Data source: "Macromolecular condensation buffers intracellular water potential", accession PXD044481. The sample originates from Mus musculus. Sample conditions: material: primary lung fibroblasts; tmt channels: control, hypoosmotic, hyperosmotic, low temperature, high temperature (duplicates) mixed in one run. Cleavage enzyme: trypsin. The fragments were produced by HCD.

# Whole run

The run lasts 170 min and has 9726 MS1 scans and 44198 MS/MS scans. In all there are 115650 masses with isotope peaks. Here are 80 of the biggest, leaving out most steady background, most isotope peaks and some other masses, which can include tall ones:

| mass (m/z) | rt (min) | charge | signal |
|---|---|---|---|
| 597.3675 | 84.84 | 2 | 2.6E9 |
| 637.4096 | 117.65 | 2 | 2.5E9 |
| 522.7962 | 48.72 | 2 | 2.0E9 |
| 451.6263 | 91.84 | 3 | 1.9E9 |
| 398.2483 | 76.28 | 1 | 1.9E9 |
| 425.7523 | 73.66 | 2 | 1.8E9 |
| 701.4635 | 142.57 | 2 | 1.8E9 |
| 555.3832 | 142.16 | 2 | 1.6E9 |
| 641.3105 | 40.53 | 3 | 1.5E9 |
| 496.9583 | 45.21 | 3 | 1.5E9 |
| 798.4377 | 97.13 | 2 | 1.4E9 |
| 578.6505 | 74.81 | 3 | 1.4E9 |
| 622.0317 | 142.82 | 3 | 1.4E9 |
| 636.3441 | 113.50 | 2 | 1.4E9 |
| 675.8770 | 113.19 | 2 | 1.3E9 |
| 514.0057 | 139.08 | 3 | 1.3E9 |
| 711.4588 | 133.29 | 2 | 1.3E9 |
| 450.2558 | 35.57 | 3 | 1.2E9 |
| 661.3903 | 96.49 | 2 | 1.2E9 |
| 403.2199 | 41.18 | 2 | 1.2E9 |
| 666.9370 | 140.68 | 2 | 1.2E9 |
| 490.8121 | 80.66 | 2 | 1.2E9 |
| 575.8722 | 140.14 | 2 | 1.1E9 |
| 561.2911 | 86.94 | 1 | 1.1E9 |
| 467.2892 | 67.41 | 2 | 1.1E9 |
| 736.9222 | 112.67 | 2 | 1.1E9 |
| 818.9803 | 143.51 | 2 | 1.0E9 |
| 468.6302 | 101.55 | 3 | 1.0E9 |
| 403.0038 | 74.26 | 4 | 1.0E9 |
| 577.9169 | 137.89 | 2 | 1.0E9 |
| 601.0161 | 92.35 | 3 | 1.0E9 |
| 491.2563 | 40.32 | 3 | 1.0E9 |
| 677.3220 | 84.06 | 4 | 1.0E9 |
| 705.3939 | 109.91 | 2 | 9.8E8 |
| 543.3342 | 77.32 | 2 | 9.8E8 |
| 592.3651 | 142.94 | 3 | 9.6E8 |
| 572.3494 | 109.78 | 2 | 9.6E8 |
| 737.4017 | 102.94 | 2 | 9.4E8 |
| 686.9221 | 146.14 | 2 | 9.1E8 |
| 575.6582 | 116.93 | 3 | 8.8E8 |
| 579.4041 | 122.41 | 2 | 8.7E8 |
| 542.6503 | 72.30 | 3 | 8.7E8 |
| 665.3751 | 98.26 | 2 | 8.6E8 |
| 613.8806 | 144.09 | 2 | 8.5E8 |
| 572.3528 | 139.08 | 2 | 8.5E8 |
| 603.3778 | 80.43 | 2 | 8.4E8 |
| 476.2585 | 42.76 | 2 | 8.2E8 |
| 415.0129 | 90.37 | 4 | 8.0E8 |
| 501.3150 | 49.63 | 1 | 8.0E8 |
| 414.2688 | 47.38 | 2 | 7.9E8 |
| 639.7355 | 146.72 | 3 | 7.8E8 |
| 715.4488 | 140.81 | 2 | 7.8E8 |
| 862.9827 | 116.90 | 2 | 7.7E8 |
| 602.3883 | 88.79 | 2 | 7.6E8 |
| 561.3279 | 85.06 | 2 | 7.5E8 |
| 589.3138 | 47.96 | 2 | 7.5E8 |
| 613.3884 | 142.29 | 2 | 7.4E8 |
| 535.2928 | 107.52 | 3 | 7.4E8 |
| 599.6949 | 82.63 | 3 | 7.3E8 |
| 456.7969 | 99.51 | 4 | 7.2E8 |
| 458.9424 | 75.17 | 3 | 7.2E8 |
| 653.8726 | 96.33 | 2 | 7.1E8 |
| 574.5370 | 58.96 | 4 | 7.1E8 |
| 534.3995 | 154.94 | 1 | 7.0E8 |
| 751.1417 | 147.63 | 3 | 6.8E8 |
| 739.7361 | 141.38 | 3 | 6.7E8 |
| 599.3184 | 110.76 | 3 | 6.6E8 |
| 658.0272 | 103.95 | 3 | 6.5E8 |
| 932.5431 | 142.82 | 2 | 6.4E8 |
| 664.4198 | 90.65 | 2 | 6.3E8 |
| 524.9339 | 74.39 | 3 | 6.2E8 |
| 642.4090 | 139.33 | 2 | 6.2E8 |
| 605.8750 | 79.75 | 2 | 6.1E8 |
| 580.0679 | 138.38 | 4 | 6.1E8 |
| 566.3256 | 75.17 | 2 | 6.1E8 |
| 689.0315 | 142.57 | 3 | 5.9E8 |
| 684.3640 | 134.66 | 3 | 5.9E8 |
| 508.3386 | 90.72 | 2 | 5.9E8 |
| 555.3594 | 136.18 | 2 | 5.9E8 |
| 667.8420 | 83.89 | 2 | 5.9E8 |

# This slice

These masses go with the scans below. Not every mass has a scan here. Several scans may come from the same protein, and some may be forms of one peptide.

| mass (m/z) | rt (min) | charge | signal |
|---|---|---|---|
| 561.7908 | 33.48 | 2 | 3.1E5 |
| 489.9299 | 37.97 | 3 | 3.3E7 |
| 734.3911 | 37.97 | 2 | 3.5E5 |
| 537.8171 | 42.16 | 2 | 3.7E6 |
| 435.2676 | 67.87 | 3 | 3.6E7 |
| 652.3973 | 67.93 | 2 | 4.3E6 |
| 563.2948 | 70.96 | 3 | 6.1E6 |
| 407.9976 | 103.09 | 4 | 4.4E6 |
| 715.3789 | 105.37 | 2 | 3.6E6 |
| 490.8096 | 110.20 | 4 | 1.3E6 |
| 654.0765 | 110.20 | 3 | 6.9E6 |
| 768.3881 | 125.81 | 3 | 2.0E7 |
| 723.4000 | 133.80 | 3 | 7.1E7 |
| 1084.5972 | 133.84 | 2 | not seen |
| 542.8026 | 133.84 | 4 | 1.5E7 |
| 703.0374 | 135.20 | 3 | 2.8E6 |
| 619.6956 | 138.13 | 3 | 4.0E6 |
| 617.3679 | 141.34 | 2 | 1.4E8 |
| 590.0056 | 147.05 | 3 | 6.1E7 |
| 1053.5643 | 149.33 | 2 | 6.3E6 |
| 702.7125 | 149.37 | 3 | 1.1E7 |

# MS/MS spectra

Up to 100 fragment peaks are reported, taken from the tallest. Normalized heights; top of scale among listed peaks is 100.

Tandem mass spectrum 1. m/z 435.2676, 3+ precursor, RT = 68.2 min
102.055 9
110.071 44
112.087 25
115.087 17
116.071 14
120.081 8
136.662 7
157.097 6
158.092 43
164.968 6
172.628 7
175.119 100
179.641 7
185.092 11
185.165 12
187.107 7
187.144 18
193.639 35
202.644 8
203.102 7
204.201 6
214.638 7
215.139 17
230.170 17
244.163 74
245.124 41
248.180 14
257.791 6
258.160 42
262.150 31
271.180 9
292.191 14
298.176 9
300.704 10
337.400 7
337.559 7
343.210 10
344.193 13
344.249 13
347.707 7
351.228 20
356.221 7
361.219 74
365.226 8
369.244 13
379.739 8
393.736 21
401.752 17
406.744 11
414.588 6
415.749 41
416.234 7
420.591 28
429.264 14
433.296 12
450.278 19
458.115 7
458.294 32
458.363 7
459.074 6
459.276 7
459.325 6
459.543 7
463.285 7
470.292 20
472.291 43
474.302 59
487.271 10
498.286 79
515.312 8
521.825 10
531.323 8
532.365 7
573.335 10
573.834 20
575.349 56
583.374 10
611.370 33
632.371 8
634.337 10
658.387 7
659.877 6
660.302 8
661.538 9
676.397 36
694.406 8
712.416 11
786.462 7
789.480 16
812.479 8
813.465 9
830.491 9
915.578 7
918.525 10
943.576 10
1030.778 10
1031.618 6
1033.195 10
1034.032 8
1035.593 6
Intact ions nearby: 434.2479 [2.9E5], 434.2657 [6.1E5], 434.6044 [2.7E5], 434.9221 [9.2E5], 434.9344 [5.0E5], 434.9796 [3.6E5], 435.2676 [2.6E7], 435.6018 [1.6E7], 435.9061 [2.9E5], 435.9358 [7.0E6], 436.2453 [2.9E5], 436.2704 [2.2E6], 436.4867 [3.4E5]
Top candidate: (+229.16)-REITTLVSR, 0.99
Protein: GDH/6PGL endoplasmic bifunctional protein (H6pd, Q8CFX1)
Annotation:
| m/z | ion |
|---|---|
| 102.055 | Imm-E |
| 112.087 | Imm-R-NH3 |
| 158.092 | y1-NH3 |
| 175.119 | y1 |
| 185.092 | int(TT-H2O) |
| 187.107 | int(VS) |
| 187.144 | int(IT-CO) |
| 193.639 | b1^2 |
| 203.102 | int(TT) |
| 215.139 | int(IT) |
| 230.170 | intact tag |
| 245.124 | y2-NH3 |
| 258.160 | b2^2 |
| 262.150 | y2 |
| 343.210 | y3-H2O |
| 344.193 | y3-NH3 |
| 356.221 | b4-H2O^2 |
| 361.219 | y3 |
| 365.226 | b4^2 |
| 406.744 | b5-H2O^2 |
| 415.749 | b5^2 |
| 429.264 | p-H2O^3 |
| 463.285 | b6-H2O^2 |
| 472.291 | b6^2 |
| 474.302 | y4 |
| 498.286 | b2-NH3 |
| 515.312 | b2 |
| 521.825 | b7^2 |
| 575.349 | y5 |
| 611.370 | b3-NH3 |
| 658.387 | y6-H2O |
| 676.397 | y6 |
| 712.416 | b4-NH3 |
| 789.480 | y7 |
| 812.479 | b5-H2O |
| 813.465 | b5-NH3 |
| 830.491 | b5 |
| 915.578 | a6 |
| 918.525 | y8 |
| 943.576 | b6 |

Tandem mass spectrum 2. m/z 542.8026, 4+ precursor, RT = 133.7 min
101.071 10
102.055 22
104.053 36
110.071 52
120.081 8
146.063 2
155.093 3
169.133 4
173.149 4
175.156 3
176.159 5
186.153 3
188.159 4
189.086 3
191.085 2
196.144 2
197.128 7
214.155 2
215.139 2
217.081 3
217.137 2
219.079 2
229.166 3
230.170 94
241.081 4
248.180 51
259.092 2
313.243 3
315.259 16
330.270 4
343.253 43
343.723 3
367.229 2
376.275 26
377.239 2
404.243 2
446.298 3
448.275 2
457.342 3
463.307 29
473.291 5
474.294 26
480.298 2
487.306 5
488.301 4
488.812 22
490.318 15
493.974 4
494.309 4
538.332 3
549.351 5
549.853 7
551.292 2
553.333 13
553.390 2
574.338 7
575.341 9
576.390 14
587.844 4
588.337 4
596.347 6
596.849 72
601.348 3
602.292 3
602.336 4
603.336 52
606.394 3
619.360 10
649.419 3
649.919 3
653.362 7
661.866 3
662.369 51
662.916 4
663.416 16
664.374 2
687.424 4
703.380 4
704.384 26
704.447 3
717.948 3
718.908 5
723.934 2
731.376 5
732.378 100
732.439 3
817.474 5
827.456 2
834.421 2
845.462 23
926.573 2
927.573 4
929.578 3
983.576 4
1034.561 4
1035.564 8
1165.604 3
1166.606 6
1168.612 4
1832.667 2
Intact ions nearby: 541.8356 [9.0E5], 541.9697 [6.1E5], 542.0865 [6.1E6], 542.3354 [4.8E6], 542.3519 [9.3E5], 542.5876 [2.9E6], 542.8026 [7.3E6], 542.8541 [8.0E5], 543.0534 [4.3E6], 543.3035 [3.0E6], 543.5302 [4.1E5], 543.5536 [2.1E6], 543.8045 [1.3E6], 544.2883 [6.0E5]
Top candidate: (+229.16)-LMEEIMSEK(+229.16)ENK(+229.16), 0.99
Protein: Probable ATP-dependent RNA helicase DDX5 (Ddx5, Q61656)
Annotation:
| m/z | ion |
|---|---|
| 102.055 | Imm-E |
| 104.053 | Imm-M |
| 189.086 | int(SE-CO) |
| 191.085 | int(MS-CO) |
| 217.081 | int(SE) |
| 219.079 | int(MS) |
| 230.170 | intact tag |
| 241.081 | int(EE-H2O) |
| 259.092 | int(EE) |
| 315.259 | a1 |
| 343.253 | b1 |
| 376.275 | y1 |
| 446.298 | a2 |
| 473.291 | y2-NH3 |
| 474.294 | b2 |
| 480.298 | y4-NH3^2 |
| 487.306 | int(EK(+229.16)) |
| 488.812 | y4^2 |
| 490.318 | y2 |
| 553.333 | y5^2 |
| 574.338 | int(SEK(+229.16)) |
| 575.341 | a3 |
| 587.844 | y6-H2O^2 |
| 588.337 | y6-NH3^2 |
| 596.849 | y6^2 |
| 601.348 | y3-H2O |
| 602.336 | y3-NH3 |
| 603.336 | b3 |
| 619.360 | y3 |
| 653.362 | y7-H2O^2 |
| 662.369 | y7^2 |
| 703.380 | int(SEK(+229.16)E) |
| 704.384 | a4 |
| 718.908 | y8^2 |
| 732.378 | b4 |
| 827.456 | b5-H2O |
| 845.462 | b5 |

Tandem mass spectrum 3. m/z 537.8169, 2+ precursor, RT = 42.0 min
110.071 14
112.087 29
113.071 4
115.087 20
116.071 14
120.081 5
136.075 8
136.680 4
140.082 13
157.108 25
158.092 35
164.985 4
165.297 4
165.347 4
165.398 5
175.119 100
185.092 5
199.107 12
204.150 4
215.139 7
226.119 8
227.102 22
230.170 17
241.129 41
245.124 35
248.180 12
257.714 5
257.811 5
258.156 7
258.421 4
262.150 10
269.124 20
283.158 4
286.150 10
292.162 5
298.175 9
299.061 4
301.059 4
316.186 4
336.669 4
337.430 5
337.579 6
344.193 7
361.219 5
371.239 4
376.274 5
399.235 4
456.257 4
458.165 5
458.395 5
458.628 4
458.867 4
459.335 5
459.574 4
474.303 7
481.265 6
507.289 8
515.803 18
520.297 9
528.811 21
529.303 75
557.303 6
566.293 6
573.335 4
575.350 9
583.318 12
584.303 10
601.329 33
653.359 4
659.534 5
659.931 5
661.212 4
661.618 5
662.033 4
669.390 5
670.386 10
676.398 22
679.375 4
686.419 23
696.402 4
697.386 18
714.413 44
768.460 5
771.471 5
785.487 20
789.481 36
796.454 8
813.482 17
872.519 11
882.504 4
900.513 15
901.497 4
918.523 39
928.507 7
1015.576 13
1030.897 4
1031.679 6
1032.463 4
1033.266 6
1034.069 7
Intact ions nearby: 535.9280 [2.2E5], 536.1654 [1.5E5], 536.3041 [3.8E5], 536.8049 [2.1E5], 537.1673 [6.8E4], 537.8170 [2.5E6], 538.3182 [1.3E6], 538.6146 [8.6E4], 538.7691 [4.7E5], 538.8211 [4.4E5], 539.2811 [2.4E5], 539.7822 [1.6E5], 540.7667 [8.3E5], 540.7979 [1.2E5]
Relative to scan 1, the neutral mass is about 229.16 Da lighter. The peaks in common include scan 1's y1, y2, y3, y4, y5, y6, y7 and y8. Shifted by that mass: that scan's b2 to 286.150, b5 to 601.329, b6 to 714.413.
Top candidate: REITTLVSR, 0.99
Protein: GDH/6PGL endoplasmic bifunctional protein (H6pd, Q8CFX1)
Annotation:
| m/z | ion |
|---|---|
| 112.087 | Imm-R-NH3 |
| 157.108 | y1-H2O |
| 158.092 | y1-NH3 |
| 175.119 | y1 |
| 215.139 | int(IT) |
| 245.124 | y2-NH3 |
| 258.156 | a2 |
| 262.150 | y2 |
| 269.124 | b2-NH3 |
| 286.150 | b2 |
| 292.162 | b5-H2O^2 |
| 298.175 | int(ITT-H2O) |
| 316.186 | int(ITT) |
| 344.193 | y3-NH3 |
| 361.219 | y3 |
| 371.239 | a3 |
| 399.235 | b3 |
| 474.303 | y4 |
| 528.811 | p-H2O^2 |
| 529.303 | p-NH3^2 |
| 573.335 | a5 |
| 575.350 | y5 |
| 583.318 | b5-H2O |
| 584.303 | b5-NH3 |
| 601.329 | b5 |
| 676.398 | y6 |
| 686.419 | a6 |
| 696.402 | b6-H2O |
| 697.386 | b6-NH3 |
| 714.413 | b6 |
| 771.471 | y7-H2O |
| 785.487 | a7 |
| 789.481 | y7 |
| 796.454 | b7-NH3 |
| 813.482 | b7 |
| 872.519 | a8 |
| 882.504 | b8-H2O |
| 900.513 | b8 |
| 901.497 | y8-NH3 |
| 918.523 | y8 |

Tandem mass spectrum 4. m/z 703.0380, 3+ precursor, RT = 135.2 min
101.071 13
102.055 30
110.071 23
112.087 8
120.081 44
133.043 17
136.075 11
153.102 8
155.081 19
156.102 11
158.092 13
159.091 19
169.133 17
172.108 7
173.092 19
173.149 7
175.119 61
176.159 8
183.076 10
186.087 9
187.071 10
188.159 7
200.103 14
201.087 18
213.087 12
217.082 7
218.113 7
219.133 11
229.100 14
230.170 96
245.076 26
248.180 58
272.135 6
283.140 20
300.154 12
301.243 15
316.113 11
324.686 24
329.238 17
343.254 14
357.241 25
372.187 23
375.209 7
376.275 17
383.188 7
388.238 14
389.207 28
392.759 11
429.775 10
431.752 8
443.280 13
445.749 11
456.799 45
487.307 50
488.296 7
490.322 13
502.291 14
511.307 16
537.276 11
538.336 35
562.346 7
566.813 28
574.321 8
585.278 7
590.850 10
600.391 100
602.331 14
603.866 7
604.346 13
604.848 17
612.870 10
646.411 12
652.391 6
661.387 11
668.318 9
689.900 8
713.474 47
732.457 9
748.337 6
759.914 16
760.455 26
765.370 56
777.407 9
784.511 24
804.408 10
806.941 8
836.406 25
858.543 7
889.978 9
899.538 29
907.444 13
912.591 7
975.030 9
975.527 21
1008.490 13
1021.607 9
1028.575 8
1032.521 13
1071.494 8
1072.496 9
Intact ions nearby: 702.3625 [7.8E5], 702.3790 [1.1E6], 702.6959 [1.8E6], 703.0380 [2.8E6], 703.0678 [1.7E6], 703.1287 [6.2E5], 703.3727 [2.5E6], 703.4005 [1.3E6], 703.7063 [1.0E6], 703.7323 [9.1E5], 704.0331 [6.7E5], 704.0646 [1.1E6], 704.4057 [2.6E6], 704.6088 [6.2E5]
Top candidate: (+229.16)-SAVLLADEATAAPMFTNR, 0.99
Protein: A-kinase anchor protein 13 (Akap13, E9Q394)
Annotation:
| m/z | ion |
|---|---|
| 102.055 | Imm-E |
| 112.087 | Imm-R-NH3 |
| 120.081 | Imm-F |
| 158.092 | y1-NH3 |
| 175.119 | y1 |
| 230.170 | intact tag |
| 272.135 | y2-NH3 |
| 300.154 | int(LAD) |
| 316.113 | int(ADE) |
| 383.188 | y6^2 |
| 388.238 | b2 |
| 487.307 | b3 |
| 537.276 | y4 |
| 600.391 | b4 |
| 668.318 | y5 |
| 713.474 | b5 |
| 748.337 | y6-NH3 |
| 765.370 | y6 |
| 784.511 | b6 |
| 836.406 | y7 |
| 899.538 | b7 |
| 907.444 | y8 |
| 1008.490 | y9 |
| 1028.575 | b8 |

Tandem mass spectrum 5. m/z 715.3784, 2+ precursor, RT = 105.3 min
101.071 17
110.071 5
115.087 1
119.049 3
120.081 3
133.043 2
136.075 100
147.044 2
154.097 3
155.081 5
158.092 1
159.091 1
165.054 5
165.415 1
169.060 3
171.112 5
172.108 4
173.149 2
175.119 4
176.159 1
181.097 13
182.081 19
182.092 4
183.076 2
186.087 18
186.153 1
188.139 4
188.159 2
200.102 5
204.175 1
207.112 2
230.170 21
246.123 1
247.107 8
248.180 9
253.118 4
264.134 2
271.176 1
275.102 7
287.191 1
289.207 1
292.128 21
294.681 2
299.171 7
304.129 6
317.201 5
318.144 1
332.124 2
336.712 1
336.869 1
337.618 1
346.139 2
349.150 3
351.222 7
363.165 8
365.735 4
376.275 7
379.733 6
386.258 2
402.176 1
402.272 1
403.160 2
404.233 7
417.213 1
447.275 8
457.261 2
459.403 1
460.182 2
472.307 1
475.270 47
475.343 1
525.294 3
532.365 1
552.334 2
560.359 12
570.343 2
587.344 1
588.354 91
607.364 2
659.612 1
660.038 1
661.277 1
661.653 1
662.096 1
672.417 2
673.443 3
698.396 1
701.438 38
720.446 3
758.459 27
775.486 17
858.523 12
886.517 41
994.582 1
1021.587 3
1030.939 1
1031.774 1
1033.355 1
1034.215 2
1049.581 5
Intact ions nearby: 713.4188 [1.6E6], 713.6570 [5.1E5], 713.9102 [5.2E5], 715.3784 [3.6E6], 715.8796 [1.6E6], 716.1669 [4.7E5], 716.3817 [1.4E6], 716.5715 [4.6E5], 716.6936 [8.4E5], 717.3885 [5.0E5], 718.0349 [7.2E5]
Top candidate: (+229.16)-SSAILGQYQAY, 0.99
Protein: GDH/6PGL endoplasmic bifunctional protein (H6pd, Q8CFX1)
Annotation:
| m/z | ion |
|---|---|
| 101.071 | Imm-Q |
| 136.075 | Imm-Y |
| 158.092 | int(GQ-CO) |
| 171.112 | int(LG) |
| 172.108 | int(QA-CO) |
| 182.081 | y1 |
| 186.087 | int(GQ) |
| 200.102 | int(QA) |
| 230.170 | intact tag |
| 253.118 | y2 |
| 264.134 | int(QY-CO) |
| 289.207 | a1 |
| 292.128 | int(QY) |
| 299.171 | int(LGQ) |
| 317.201 | b1 |
| 349.150 | int(GQY) |
| 363.165 | y3-H2O |
| 404.233 | b2 |
| 447.275 | a3 |
| 457.261 | b3-H2O |
| 475.270 | b3 |
| 560.359 | a4 |
| 570.343 | b4-H2O |
| 588.354 | b4 |
| 673.443 | a5 |
| 701.438 | b5 |
| 758.459 | b6 |
| 858.523 | a7 |
| 886.517 | b7 |
| 1021.587 | a8 |
| 1049.581 | b8 |

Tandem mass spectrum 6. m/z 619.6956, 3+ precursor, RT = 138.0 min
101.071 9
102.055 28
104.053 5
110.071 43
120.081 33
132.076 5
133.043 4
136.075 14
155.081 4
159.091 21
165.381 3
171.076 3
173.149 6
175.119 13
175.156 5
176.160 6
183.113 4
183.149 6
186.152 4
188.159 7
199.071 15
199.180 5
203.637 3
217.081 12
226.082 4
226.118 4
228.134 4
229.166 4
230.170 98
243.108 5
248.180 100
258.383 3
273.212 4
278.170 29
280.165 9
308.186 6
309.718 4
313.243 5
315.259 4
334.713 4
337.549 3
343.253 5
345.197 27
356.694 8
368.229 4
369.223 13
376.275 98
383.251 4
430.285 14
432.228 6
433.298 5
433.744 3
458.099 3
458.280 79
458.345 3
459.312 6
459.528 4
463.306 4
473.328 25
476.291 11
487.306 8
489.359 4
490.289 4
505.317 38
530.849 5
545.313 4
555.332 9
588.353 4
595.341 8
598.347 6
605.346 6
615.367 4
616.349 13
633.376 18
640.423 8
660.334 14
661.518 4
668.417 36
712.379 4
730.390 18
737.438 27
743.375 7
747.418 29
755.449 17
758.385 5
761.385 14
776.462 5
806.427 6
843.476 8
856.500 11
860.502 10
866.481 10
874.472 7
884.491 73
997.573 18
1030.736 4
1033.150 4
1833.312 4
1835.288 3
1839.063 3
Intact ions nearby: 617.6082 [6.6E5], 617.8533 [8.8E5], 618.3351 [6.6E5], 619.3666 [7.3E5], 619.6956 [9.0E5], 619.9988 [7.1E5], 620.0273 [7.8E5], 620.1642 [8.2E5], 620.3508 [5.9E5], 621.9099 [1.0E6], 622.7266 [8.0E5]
Top candidate: (+229.16)-DIPISELLNQEK(+229.16), 0.99
Protein: A-kinase anchor protein 13 (Akap13, E9Q394)
Annotation:
| m/z | ion |
|---|---|
| 101.071 | Imm-Q |
| 102.055 | Imm-E |
| 199.071 | int(SE-H2O) |
| 217.081 | int(SE) |
| 228.134 | int(LN) |
| 230.170 | intact tag |
| 243.108 | int(NQ) |
| 308.186 | y3-H2O^2 |
| 345.197 | b1 |
| 376.275 | y1 |
| 430.285 | a2 |
| 458.280 | b2 |
| 487.306 | y2-H2O |
| 505.317 | y2 |
| 555.332 | b3 |
| 615.367 | y3-H2O |
| 616.349 | y3-NH3 |
| 633.376 | y3 |
| 640.423 | a4 |
| 668.417 | b4 |
| 730.390 | y4-NH3 |
| 737.438 | b5-H2O |
| 747.418 | y4 |
| 755.449 | b5 |
| 843.476 | y5-NH3 |
| 856.500 | a6 |
| 860.502 | y5 |
| 866.481 | b6-H2O |
| 884.491 | b6 |
| 997.573 | b7 |

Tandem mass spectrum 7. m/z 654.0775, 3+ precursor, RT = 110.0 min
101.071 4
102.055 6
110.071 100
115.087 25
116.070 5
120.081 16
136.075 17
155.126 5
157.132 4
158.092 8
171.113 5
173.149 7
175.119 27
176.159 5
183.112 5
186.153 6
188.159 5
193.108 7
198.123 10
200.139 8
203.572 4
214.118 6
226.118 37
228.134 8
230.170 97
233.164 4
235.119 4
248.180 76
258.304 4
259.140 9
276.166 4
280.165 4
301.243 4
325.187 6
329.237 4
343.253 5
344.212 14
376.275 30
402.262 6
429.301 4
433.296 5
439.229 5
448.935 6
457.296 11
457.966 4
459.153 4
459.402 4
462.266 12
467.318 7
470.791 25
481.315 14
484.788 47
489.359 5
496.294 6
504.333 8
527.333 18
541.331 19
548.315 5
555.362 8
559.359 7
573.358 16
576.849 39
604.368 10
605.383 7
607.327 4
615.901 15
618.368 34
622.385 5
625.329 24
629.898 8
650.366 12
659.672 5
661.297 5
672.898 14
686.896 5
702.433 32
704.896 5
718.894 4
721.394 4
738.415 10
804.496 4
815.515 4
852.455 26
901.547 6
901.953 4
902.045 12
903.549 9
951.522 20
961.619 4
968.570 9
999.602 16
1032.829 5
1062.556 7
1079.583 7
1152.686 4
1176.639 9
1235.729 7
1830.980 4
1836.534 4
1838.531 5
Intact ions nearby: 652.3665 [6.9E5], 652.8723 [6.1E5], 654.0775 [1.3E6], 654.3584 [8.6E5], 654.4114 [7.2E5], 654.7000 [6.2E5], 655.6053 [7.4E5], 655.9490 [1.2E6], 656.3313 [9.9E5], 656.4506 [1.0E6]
Top candidate: (+229.16)-NLFK(+229.16)PSLPTQK(+229.16), 0.99
Protein: GDH/6PGL endoplasmic bifunctional protein (H6pd, Q8CFX1)
Annotation:
| m/z | ion |
|---|---|
| 101.071 | Imm-Q |
| 120.081 | Imm-F |
| 230.170 | intact tag |
| 344.212 | b1 |
| 376.275 | y1 |
| 429.301 | a2 |
| 457.296 | b2 |
| 481.315 | b4^2 |
| 504.333 | y2 |
| 573.358 | b6^2 |
| 604.368 | b3 |
| 605.383 | y3 |
| 629.898 | b7^2 |
| 702.433 | y4 |
| 815.515 | y5 |
| 961.619 | b4 |
| 999.602 | y7 |

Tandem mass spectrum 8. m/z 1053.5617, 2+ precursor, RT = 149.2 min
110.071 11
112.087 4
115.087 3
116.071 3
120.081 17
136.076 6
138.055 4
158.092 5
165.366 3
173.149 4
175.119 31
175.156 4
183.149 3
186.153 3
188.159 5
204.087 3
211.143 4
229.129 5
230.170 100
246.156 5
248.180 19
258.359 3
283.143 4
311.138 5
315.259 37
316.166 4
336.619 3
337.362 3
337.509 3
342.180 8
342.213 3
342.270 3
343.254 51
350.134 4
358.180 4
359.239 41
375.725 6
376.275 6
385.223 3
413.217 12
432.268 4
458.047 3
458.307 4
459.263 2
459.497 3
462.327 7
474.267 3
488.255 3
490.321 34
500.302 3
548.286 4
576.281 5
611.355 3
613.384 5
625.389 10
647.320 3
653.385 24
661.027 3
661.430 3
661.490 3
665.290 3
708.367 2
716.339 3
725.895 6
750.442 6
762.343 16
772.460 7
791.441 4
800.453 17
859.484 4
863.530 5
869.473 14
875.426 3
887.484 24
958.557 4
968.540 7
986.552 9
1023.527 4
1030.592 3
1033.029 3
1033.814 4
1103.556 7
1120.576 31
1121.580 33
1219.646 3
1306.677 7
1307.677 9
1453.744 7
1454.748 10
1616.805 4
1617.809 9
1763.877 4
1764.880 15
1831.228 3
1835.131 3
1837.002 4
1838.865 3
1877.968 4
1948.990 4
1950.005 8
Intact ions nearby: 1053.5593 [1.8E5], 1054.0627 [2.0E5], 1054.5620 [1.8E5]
Top candidate: (+229.16)-IFYFSVPPFAYADIAR, 0.99
Protein: GDH/6PGL endoplasmic bifunctional protein (H6pd, Q8CFX1)
Annotation:
| m/z | ion |
|---|---|
| 112.087 | Imm-R-NH3 |
| 120.081 | Imm-F |
| 136.076 | Imm-Y |
| 158.092 | y1-NH3 |
| 175.119 | y1 |
| 229.129 | y2-NH3 |
| 230.170 | intact tag |
| 246.156 | y2 |
| 283.143 | int(FY-CO) |
| 311.138 | int(FY) |
| 315.259 | a1 |
| 316.166 | int(PFA) |
| 342.180 | int(PPF) |
| 342.213 | y3-NH3 |
| 343.254 | b1 |
| 350.134 | int(YAD) |
| 359.239 | y3 |
| 413.217 | int(PPFA) |
| 462.327 | a2 |
| 474.267 | y4 |
| 490.321 | b2 |
| 576.281 | int(PPFAY) |
| 625.389 | a3 |
| 647.320 | int(PPFAYA) |
| 653.385 | b3 |
| 665.290 | int(PFAYAD) |
| 708.367 | y6 |
| 772.460 | a4 |
| 800.453 | b4 |
| 859.484 | a5 |
| 869.473 | b5-H2O |
| 887.484 | b5 |
| 958.557 | a6 |
| 968.540 | b6-H2O |
| 986.552 | b6 |
| 1023.527 | y9 |
| 1103.556 | y10-NH3 |
| 1120.576 | y10 |
| 1121.580 | y10 13C |
| 1219.646 | y11 |
| 1306.677 | y12 |
| 1307.677 | y12 13C |
| 1453.744 | y13 |
| 1454.748 | y13 13C |
| 1616.805 | y14 |
| 1763.877 | y15 |

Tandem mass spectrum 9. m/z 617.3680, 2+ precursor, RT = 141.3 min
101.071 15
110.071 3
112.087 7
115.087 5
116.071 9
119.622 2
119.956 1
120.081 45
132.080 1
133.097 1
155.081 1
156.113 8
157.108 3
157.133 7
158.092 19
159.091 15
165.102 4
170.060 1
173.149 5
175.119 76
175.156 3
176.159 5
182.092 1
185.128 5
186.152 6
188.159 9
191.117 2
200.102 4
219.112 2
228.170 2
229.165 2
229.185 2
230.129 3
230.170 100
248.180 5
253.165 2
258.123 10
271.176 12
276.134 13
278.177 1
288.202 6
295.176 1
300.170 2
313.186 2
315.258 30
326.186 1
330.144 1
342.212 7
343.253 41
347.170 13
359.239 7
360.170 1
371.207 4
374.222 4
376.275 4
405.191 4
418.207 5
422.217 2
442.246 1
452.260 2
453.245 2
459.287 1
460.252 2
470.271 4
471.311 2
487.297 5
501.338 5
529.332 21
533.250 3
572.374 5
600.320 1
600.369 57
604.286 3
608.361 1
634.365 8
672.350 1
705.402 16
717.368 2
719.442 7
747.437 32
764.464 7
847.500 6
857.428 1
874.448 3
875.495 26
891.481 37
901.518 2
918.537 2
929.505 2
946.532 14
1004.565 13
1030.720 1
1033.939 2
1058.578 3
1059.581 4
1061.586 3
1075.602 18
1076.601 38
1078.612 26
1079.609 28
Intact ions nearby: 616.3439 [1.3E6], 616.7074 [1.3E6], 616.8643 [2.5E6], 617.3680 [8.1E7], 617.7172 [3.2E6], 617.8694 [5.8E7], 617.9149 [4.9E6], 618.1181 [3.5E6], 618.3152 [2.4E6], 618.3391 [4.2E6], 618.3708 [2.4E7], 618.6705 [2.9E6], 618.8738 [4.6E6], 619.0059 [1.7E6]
Top candidate: (+229.16)-LWAFQALR, 0.99
Protein: GDH/6PGL endoplasmic bifunctional protein (H6pd, Q8CFX1)
Annotation:
| m/z | ion |
|---|---|
| 101.071 | Imm-Q |
| 112.087 | Imm-R-NH3 |
| 120.081 | Imm-F |
| 157.108 | y1-H2O |
| 157.133 | int(AL-CO) |
| 158.092 | y1-NH3 |
| 159.091 | Imm-W |
| 175.119 | y1 |
| 185.128 | int(AL) |
| 191.117 | int(AF-CO) |
| 200.102 | int(QA) |
| 219.112 | int(AF) |
| 230.129 | int(WA-CO) |
| 230.170 | intact tag |
| 258.123 | int(WA) |
| 271.176 | y2-NH3 |
| 276.134 | int(FQ) |
| 288.202 | y2 |
| 313.186 | int(QAL) |
| 315.258 | a1 |
| 342.212 | y3-NH3 |
| 343.253 | b1 |
| 347.170 | int(AFQ) |
| 359.239 | y3 |
| 405.191 | int(WAF) |
| 418.207 | int(AFQA) |
| 460.252 | int(FQAL) |
| 470.271 | y4-NH3 |
| 487.297 | y4 |
| 501.338 | a2 |
| 529.332 | b2 |
| 533.250 | int(WAFQ) |
| 572.374 | a3 |
| 600.369 | b3 |
| 608.361 | p-H2O^2 |
| 634.365 | y5 |
| 705.402 | y6 |
| 719.442 | a4 |
| 747.437 | b4 |
| 847.500 | a5 |
| 874.448 | y7-NH3 |
| 875.495 | b5 |
| 891.481 | y7 |
| 918.537 | a6 |
| 929.505 | b6-NH3 |
| 946.532 | b6 |

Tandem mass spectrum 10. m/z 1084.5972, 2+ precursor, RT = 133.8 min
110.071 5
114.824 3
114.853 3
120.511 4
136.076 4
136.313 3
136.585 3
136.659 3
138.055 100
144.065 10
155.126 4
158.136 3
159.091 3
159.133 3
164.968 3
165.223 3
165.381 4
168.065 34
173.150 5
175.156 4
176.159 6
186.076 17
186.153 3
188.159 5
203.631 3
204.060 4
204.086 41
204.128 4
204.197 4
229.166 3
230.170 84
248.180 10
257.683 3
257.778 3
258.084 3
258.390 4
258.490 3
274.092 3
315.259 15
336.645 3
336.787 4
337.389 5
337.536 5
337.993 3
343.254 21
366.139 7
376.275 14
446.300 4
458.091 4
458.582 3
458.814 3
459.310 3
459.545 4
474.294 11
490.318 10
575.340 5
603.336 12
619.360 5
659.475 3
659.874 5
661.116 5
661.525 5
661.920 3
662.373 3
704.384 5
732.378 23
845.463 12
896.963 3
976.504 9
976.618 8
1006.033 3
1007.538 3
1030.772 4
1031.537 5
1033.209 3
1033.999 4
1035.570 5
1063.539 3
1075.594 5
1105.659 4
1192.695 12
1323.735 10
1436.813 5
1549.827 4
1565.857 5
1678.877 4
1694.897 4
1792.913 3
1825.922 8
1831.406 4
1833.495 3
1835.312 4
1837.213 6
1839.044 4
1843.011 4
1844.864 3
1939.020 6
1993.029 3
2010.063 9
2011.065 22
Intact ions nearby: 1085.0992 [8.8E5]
The same neutral mass as scan 2, in a different charge state and at about the same time. Recurring here: scan 2's b2, b3, b4, b5, y1, y2, y3 and y7^2.
Top candidate: (+229.16)-LMEEIMSEK(+229.16)ENK(+229.16), 0.99
Protein: Probable ATP-dependent RNA helicase DDX5 (Ddx5, Q61656)
Annotation:
| m/z | ion |
|---|---|
| 230.170 | intact tag |
| 315.259 | a1 |
| 343.254 | b1 |
| 376.275 | y1 |
| 446.300 | a2 |
| 474.294 | b2 |
| 490.318 | y2 |
| 575.340 | a3 |
| 603.336 | b3 |
| 619.360 | y3 |
| 662.373 | y7^2 |
| 704.384 | a4 |
| 732.378 | b4 |
| 845.463 | b5 |
| 896.963 | b11^2 |
| 976.504 | b6 |
| 976.618 | y4 |
| 1063.539 | b7 |
| 1075.594 | p-H2O^2 |
| 1105.659 | y5 |
| 1192.695 | y6 |
| 1323.735 | y7 |
| 1436.813 | y8 |
| 1549.827 | b9 |
| 1565.857 | y9 |
| 1678.877 | b10 |
| 1694.897 | y10 |
| 1792.913 | b11 |

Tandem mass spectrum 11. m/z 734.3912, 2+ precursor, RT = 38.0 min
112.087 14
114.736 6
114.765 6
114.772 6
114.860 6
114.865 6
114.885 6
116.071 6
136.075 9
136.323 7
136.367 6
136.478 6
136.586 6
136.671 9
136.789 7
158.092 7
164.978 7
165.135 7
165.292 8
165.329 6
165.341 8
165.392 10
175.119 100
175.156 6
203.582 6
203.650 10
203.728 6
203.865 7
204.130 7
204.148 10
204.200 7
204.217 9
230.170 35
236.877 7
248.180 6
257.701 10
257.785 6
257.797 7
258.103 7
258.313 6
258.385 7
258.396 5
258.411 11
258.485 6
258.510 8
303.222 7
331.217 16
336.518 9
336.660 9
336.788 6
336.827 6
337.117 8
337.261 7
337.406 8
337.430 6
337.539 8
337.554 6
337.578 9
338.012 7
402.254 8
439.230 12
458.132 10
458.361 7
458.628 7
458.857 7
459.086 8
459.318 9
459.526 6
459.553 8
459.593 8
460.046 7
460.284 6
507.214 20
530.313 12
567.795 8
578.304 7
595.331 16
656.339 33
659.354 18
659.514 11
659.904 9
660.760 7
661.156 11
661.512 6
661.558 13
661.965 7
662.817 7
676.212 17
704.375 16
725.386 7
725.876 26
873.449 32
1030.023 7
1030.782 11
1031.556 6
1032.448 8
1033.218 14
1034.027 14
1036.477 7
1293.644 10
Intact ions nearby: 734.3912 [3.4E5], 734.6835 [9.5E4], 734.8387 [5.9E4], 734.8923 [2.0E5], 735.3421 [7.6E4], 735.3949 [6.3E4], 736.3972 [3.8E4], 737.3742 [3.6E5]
Top candidate: (+229.16)-TAQEVDTYRR, 0.99
Protein: Probable ATP-dependent RNA helicase DDX5 (Ddx5, Q61656)
Annotation:
| m/z | ion |
|---|---|
| 112.087 | Imm-R-NH3 |
| 136.075 | Imm-Y |
| 158.092 | y1-NH3 |
| 175.119 | y1 |
| 230.170 | intact tag |
| 303.222 | a1 |
| 331.217 | b1 |
| 402.254 | b2 |
| 530.313 | b3 |
| 578.304 | y4-NH3 |
| 595.331 | y4 |
| 659.354 | b4 |
| 725.386 | p-H2O^2 |
| 725.876 | p-NH3^2 |
| 873.449 | b6 |

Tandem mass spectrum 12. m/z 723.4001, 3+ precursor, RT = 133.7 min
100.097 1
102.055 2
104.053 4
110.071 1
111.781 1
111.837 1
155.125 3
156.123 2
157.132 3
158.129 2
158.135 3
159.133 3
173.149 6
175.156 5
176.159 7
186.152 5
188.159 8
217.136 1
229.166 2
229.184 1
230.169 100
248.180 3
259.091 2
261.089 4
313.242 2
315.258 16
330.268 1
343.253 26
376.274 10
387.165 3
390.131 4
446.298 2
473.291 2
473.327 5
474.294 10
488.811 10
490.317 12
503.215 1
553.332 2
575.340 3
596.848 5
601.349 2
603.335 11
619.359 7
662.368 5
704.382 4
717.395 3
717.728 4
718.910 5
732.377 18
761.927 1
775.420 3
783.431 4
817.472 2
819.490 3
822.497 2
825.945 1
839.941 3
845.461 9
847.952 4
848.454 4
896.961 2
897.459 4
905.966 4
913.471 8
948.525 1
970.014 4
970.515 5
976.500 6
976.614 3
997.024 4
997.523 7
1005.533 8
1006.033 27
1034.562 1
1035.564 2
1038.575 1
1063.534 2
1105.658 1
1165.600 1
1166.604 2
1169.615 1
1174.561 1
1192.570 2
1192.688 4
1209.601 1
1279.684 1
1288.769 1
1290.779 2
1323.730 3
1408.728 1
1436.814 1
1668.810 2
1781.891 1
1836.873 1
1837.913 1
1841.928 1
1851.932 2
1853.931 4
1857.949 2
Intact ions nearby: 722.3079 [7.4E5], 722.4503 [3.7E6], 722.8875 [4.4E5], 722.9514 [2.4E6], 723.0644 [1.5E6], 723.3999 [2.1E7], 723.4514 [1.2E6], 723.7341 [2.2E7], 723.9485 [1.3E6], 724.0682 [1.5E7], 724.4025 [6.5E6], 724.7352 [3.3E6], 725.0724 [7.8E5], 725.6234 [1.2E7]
Same neutral mass as scan 10, in a different charge state and at about the same time. The peaks in common include that scan's y2, y3, y4, y5, y6, y7, y7^2 and y8.
Top candidate: (+229.16)-LMEEIMSEK(+229.16)ENK(+229.16), 0.99
Protein: Probable ATP-dependent RNA helicase DDX5 (Ddx5, Q61656)
Annotation:
| m/z | ion |
|---|---|
| 102.055 | Imm-E |
| 104.053 | Imm-M |
| 230.169 | intact tag |
| 259.091 | int(EE) |
| 261.089 | int(ME) |
| 315.258 | a1 |
| 343.253 | b1 |
| 376.274 | y1 |
| 390.131 | int(MEE) |
| 446.298 | a2 |
| 473.291 | y2-NH3 |
| 474.294 | b2 |
| 488.811 | y4^2 |
| 490.317 | y2 |
| 503.215 | int(MEEI) |
| 553.332 | y5^2 |
| 575.340 | a3 |
| 596.848 | y6^2 |
| 601.349 | y3-H2O |
| 603.335 | b3 |
| 619.359 | y3 |
| 662.368 | y7^2 |
| 704.382 | a4 |
| 717.395 | p-H2O^3 |
| 717.728 | p-NH3^3 |
| 718.910 | y8^2 |
| 732.377 | b4 |
| 775.420 | b9^2 |
| 783.431 | y9^2 |
| 839.941 | b10^2 |
| 845.461 | b5 |
| 847.952 | y10^2 |
| 848.454 | y10^2 13C |
| 896.961 | b11^2 |
| 897.459 | b11^2 13C |
| 913.471 | y11^2 |
| 976.500 | b6 |
| 976.614 | y4 |
| 1063.534 | b7 |
| 1105.658 | y5 |
| 1174.561 | b8-H2O |
| 1192.570 | b8 |
| 1192.688 | y6 |
| 1323.730 | y7 |
| 1436.814 | y8 |

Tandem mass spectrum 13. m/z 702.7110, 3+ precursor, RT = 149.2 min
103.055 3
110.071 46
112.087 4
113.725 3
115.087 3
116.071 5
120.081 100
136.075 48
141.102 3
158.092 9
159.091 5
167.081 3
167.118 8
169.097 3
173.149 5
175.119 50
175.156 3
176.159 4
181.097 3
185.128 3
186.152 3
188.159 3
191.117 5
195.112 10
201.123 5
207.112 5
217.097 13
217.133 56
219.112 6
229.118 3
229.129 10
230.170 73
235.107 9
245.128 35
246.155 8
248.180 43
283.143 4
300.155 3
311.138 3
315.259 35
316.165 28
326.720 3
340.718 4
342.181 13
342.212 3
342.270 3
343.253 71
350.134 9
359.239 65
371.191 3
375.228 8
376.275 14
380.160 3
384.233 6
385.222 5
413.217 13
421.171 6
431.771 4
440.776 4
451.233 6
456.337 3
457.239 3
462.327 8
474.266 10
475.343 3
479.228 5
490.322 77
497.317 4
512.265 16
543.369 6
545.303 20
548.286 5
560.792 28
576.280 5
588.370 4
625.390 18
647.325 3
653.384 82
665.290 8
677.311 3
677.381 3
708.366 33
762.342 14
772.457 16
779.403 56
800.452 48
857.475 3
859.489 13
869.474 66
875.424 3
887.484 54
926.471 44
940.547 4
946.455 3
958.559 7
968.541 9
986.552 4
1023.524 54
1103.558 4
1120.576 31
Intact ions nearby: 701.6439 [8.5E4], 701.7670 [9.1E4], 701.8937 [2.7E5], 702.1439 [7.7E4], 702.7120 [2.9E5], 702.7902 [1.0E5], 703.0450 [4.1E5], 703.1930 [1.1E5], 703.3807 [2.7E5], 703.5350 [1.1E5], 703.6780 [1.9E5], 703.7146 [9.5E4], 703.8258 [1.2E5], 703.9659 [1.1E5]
Same neutral mass as scan 8, at another charge and at about the same time. The peaks in common include scan 8's b6, y1, y2, y3, y4, y6, y9 and y10.
Top candidate: (+229.16)-IFYFSVPPFAYADIAR, 0.99
Protein: GDH/6PGL endoplasmic bifunctional protein (H6pd, Q8CFX1)
Annotation:
| m/z | ion |
|---|---|
| 112.087 | Imm-R-NH3 |
| 120.081 | Imm-F |
| 136.075 | Imm-Y |
| 158.092 | y1-NH3 |
| 167.118 | int(PP-CO) |
| 175.119 | y1 |
| 185.128 | int(IA) |
| 191.117 | int(FA-CO) |
| 195.112 | int(PP) |
| 201.123 | int(DI-CO) |
| 207.112 | int(FS-CO) |
| 217.097 | int(FS-H2O) |
| 217.133 | int(PF-CO) |
| 219.112 | int(FA) |
| 229.118 | int(DI) |
| 229.129 | y2-NH3 |
| 230.170 | intact tag |
| 235.107 | int(FS) |
| 245.128 | int(PF) |
| 246.155 | y2 |
| 283.143 | int(FY-CO) |
| 300.155 | int(ADI) |
| 311.138 | int(FY) |
| 315.259 | a1 |
| 316.165 | int(PFA) |
| 342.181 | int(PPF) |
| 342.212 | y3-NH3 |
| 343.253 | b1 |
| 350.134 | int(YAD) |
| 359.239 | y3 |
| 371.191 | int(ADIA) |
| 413.217 | int(PPFA) |
| 421.171 | int(AYAD) |
| 457.239 | y4-NH3 |
| 462.327 | a2 |
| 474.266 | y4 |
| 479.228 | int(PFAY) |
| 490.322 | b2 |
| 512.265 | y9^2 |
| 545.303 | y5 |
| 560.792 | y10^2 |
| 576.280 | int(PPFAY) |
| 625.390 | a3 |
| 653.384 | b3 |
| 665.290 | int(PFAYAD) |
| 708.366 | y6 |
| 772.457 | a4 |
| 779.403 | y7 |
| 800.452 | b4 |
| 859.489 | a5 |
| 869.474 | b5-H2O |
| 887.484 | b5 |
| 926.471 | y8 |
| 958.559 | a6 |
| 968.541 | b6-H2O |
| 986.552 | b6 |
| 1023.524 | y9 |
| 1103.558 | y10-NH3 |
| 1120.576 | y10 |

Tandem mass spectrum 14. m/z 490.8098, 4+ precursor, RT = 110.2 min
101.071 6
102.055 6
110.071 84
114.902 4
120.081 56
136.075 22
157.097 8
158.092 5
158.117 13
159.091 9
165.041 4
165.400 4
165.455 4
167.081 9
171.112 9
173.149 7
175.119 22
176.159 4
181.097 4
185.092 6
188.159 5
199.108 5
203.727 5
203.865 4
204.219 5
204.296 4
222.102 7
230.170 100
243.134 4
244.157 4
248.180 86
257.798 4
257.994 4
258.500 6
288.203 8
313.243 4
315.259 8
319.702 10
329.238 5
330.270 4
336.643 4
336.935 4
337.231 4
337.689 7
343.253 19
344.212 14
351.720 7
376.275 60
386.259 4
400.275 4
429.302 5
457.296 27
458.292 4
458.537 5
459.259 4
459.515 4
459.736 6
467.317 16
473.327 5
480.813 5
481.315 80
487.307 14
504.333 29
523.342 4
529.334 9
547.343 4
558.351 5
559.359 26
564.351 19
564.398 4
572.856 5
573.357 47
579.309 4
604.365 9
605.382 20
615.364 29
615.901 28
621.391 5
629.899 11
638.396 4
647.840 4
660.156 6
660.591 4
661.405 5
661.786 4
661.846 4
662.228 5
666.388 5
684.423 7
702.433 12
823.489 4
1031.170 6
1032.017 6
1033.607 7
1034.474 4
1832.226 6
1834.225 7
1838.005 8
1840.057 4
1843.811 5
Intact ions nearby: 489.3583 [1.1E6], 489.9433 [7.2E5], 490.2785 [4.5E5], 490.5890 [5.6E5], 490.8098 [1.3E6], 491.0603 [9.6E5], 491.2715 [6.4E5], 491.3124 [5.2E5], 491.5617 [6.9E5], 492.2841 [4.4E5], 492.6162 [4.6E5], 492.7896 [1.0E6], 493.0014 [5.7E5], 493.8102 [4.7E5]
Same neutral mass as scan 7, in a different charge state and at about the same time. Recurring here: scan 7's b3, b4^2, b6^2, b7^2, y1, y2, y3 and y4.
Top candidate: (+229.16)-NLFK(+229.16)PSLPTQK(+229.16), 0.99
Protein: GDH/6PGL endoplasmic bifunctional protein (H6pd, Q8CFX1)
Annotation:
| m/z | ion |
|---|---|
| 101.071 | Imm-Q |
| 120.081 | Imm-F |
| 230.170 | intact tag |
| 244.157 | y2-NH3^2 |
| 344.212 | b1 |
| 351.720 | y4^2 |
| 376.275 | y1 |
| 429.302 | a2 |
| 457.296 | b2 |
| 481.315 | b4^2 |
| 487.307 | y2-NH3 |
| 504.333 | y2 |
| 564.351 | b6-H2O^2 |
| 573.357 | b6^2 |
| 604.365 | b3 |
| 605.382 | y3 |
| 621.391 | b7-NH3^2 |
| 629.899 | b7^2 |
| 684.423 | y4-H2O |
| 702.433 | y4 |

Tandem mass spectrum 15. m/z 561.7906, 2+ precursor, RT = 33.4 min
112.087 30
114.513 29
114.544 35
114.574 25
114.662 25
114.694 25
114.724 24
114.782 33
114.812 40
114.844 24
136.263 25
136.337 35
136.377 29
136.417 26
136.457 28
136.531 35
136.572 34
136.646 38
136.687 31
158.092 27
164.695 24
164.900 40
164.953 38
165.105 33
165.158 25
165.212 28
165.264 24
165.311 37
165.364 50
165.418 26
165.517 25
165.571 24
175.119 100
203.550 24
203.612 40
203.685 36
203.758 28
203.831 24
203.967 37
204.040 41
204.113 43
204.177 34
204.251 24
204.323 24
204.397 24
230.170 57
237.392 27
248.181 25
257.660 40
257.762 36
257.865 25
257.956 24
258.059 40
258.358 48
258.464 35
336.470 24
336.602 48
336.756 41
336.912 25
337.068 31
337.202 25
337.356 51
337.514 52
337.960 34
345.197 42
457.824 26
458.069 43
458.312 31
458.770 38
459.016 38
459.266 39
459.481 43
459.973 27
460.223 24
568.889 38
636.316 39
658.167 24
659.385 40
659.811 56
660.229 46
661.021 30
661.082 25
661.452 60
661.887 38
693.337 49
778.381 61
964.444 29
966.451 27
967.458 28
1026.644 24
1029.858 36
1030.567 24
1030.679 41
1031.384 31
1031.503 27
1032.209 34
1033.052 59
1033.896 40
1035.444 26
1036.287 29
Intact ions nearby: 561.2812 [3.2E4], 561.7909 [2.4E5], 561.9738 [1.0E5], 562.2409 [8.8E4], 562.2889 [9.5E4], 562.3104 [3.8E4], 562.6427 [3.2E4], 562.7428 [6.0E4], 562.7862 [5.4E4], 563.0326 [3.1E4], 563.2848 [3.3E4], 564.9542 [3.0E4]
Top candidate: (+229.16)-DYQGPGTR, 0.90
Protein: Dual specificity tyrosine-phosphorylation-regulated kinase 1B (Dyrk1b, Q9Z188)
Annotation:
| m/z | ion |
|---|---|
| 112.087 | Imm-R-NH3 |
| 158.092 | y1-NH3 |
| 175.119 | y1 |
| 230.170 | intact tag |
| 345.197 | b1 |
| 636.316 | b3 |
| 693.337 | b4 |
| 778.381 | y7 |

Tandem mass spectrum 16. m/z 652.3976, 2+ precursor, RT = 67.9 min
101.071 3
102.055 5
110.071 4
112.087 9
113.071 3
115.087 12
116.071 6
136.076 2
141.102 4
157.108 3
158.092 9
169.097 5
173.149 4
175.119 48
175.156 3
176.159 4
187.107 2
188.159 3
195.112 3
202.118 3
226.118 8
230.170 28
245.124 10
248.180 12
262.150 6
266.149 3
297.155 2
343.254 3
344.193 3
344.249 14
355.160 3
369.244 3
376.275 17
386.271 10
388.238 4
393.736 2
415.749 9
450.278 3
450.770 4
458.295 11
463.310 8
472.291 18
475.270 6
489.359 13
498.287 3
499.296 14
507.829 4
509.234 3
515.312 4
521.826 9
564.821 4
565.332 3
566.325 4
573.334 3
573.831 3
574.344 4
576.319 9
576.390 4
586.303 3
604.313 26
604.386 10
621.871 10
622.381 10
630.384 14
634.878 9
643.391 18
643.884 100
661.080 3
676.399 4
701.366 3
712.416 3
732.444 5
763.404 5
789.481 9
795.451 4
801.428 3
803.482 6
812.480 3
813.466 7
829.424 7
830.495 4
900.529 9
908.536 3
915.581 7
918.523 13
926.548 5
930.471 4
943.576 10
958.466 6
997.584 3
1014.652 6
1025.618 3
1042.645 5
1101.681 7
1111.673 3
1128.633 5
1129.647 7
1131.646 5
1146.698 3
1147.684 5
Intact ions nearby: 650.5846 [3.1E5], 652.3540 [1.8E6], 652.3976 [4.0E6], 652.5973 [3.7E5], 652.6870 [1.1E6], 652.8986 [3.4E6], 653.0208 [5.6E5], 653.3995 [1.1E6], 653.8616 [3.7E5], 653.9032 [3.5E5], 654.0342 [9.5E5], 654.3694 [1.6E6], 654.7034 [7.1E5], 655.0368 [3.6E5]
Same neutral mass as scan 1, at another charge and at about the same time. Recurring here: that scan's b6, b6^2, b7^2, y1, y2, y6, y7 and y8.
Top candidate: (+229.16)-REITTLVSR, 0.99
Protein: GDH/6PGL endoplasmic bifunctional protein (H6pd, Q8CFX1)
Annotation:
| m/z | ion |
|---|---|
| 102.055 | Imm-E |
| 112.087 | Imm-R-NH3 |
| 157.108 | y1-H2O |
| 158.092 | y1-NH3 |
| 169.097 | int(VS-H2O) |
| 175.119 | y1 |
| 187.107 | int(VS) |
| 230.170 | intact tag |
| 245.124 | y2-NH3 |
| 262.150 | y2 |
| 344.193 | y3-NH3 |
| 386.271 | b1 |
| 415.749 | b5^2 |
| 472.291 | b6^2 |
| 498.287 | b2-NH3 |
| 515.312 | b2 |
| 521.826 | b7^2 |
| 643.391 | p-H2O^2 |
| 643.884 | p-NH3^2 |
| 676.399 | y6 |
| 712.416 | b4-NH3 |
| 789.481 | y7 |
| 812.480 | b5-H2O |
| 813.466 | b5-NH3 |
| 830.495 | b5 |
| 915.581 | a6 |
| 918.523 | y8 |
| 926.548 | b6-NH3 |
| 943.576 | b6 |
| 1014.652 | a7 |
| 1025.618 | b7-NH3 |
| 1042.645 | b7 |
| 1111.673 | b8-H2O |

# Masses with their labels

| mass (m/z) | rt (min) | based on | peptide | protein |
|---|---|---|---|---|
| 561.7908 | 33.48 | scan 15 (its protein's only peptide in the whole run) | (+229.16)-DYQGPGTR | Dyrk1b (rests on one peptide) |
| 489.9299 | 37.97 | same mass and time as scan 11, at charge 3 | (+229.16)-TAQEVDTYRR | Ddx5 |
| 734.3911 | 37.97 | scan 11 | (+229.16)-TAQEVDTYRR | Ddx5 |
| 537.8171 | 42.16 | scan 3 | REITTLVSR | H6pd |
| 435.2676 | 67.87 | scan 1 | (+229.16)-REITTLVSR | H6pd |
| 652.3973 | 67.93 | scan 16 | (+229.16)-REITTLVSR | H6pd |
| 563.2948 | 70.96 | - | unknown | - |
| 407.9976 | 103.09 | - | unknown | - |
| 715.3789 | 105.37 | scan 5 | (+229.16)-SSAILGQYQAY | H6pd |
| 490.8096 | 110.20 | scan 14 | (+229.16)-NLFK(+229.16)PSLPTQK(+229.16) | H6pd |
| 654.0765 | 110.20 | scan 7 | (+229.16)-NLFK(+229.16)PSLPTQK(+229.16) | H6pd |
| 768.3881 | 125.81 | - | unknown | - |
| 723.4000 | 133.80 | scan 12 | (+229.16)-LMEEIMSEK(+229.16)ENK(+229.16) | Ddx5 |
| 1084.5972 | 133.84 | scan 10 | (+229.16)-LMEEIMSEK(+229.16)ENK(+229.16) | Ddx5 |
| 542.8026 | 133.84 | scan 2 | (+229.16)-LMEEIMSEK(+229.16)ENK(+229.16) | Ddx5 |
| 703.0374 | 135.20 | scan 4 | (+229.16)-SAVLLADEATAAPMFTNR | Akap13 |
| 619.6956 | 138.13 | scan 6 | (+229.16)-DIPISELLNQEK(+229.16) | Akap13 |
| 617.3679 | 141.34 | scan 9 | (+229.16)-LWAFQALR | H6pd |
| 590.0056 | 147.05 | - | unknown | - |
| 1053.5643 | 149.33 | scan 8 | (+229.16)-IFYFSVPPFAYADIAR | H6pd |
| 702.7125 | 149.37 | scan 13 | (+229.16)-IFYFSVPPFAYADIAR | H6pd |

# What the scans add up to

- Scans 1, 3, 5, 7, 8, 9, 13, 14 and 16: 5 peptides of GDH/6PGL endoplasmic bifunctional protein (H6pd, Q8CFX1). These scans cover residues 136-151, 291-298, 303-313, 414-424 and 750-758 of its 789 residues.
- Scans 2, 10, 11 and 12: 2 peptides of Probable ATP-dependent RNA helicase DDX5 (Ddx5, Q61656). These scans cover residues 69-78 and 332-343 of its 614 residues.
- Scans 4 and 6: 2 peptides of A-kinase anchor protein 13 (Akap13, E9Q394). These scans cover residues 1094-1105 and 1839-1856 of its 2776 residues.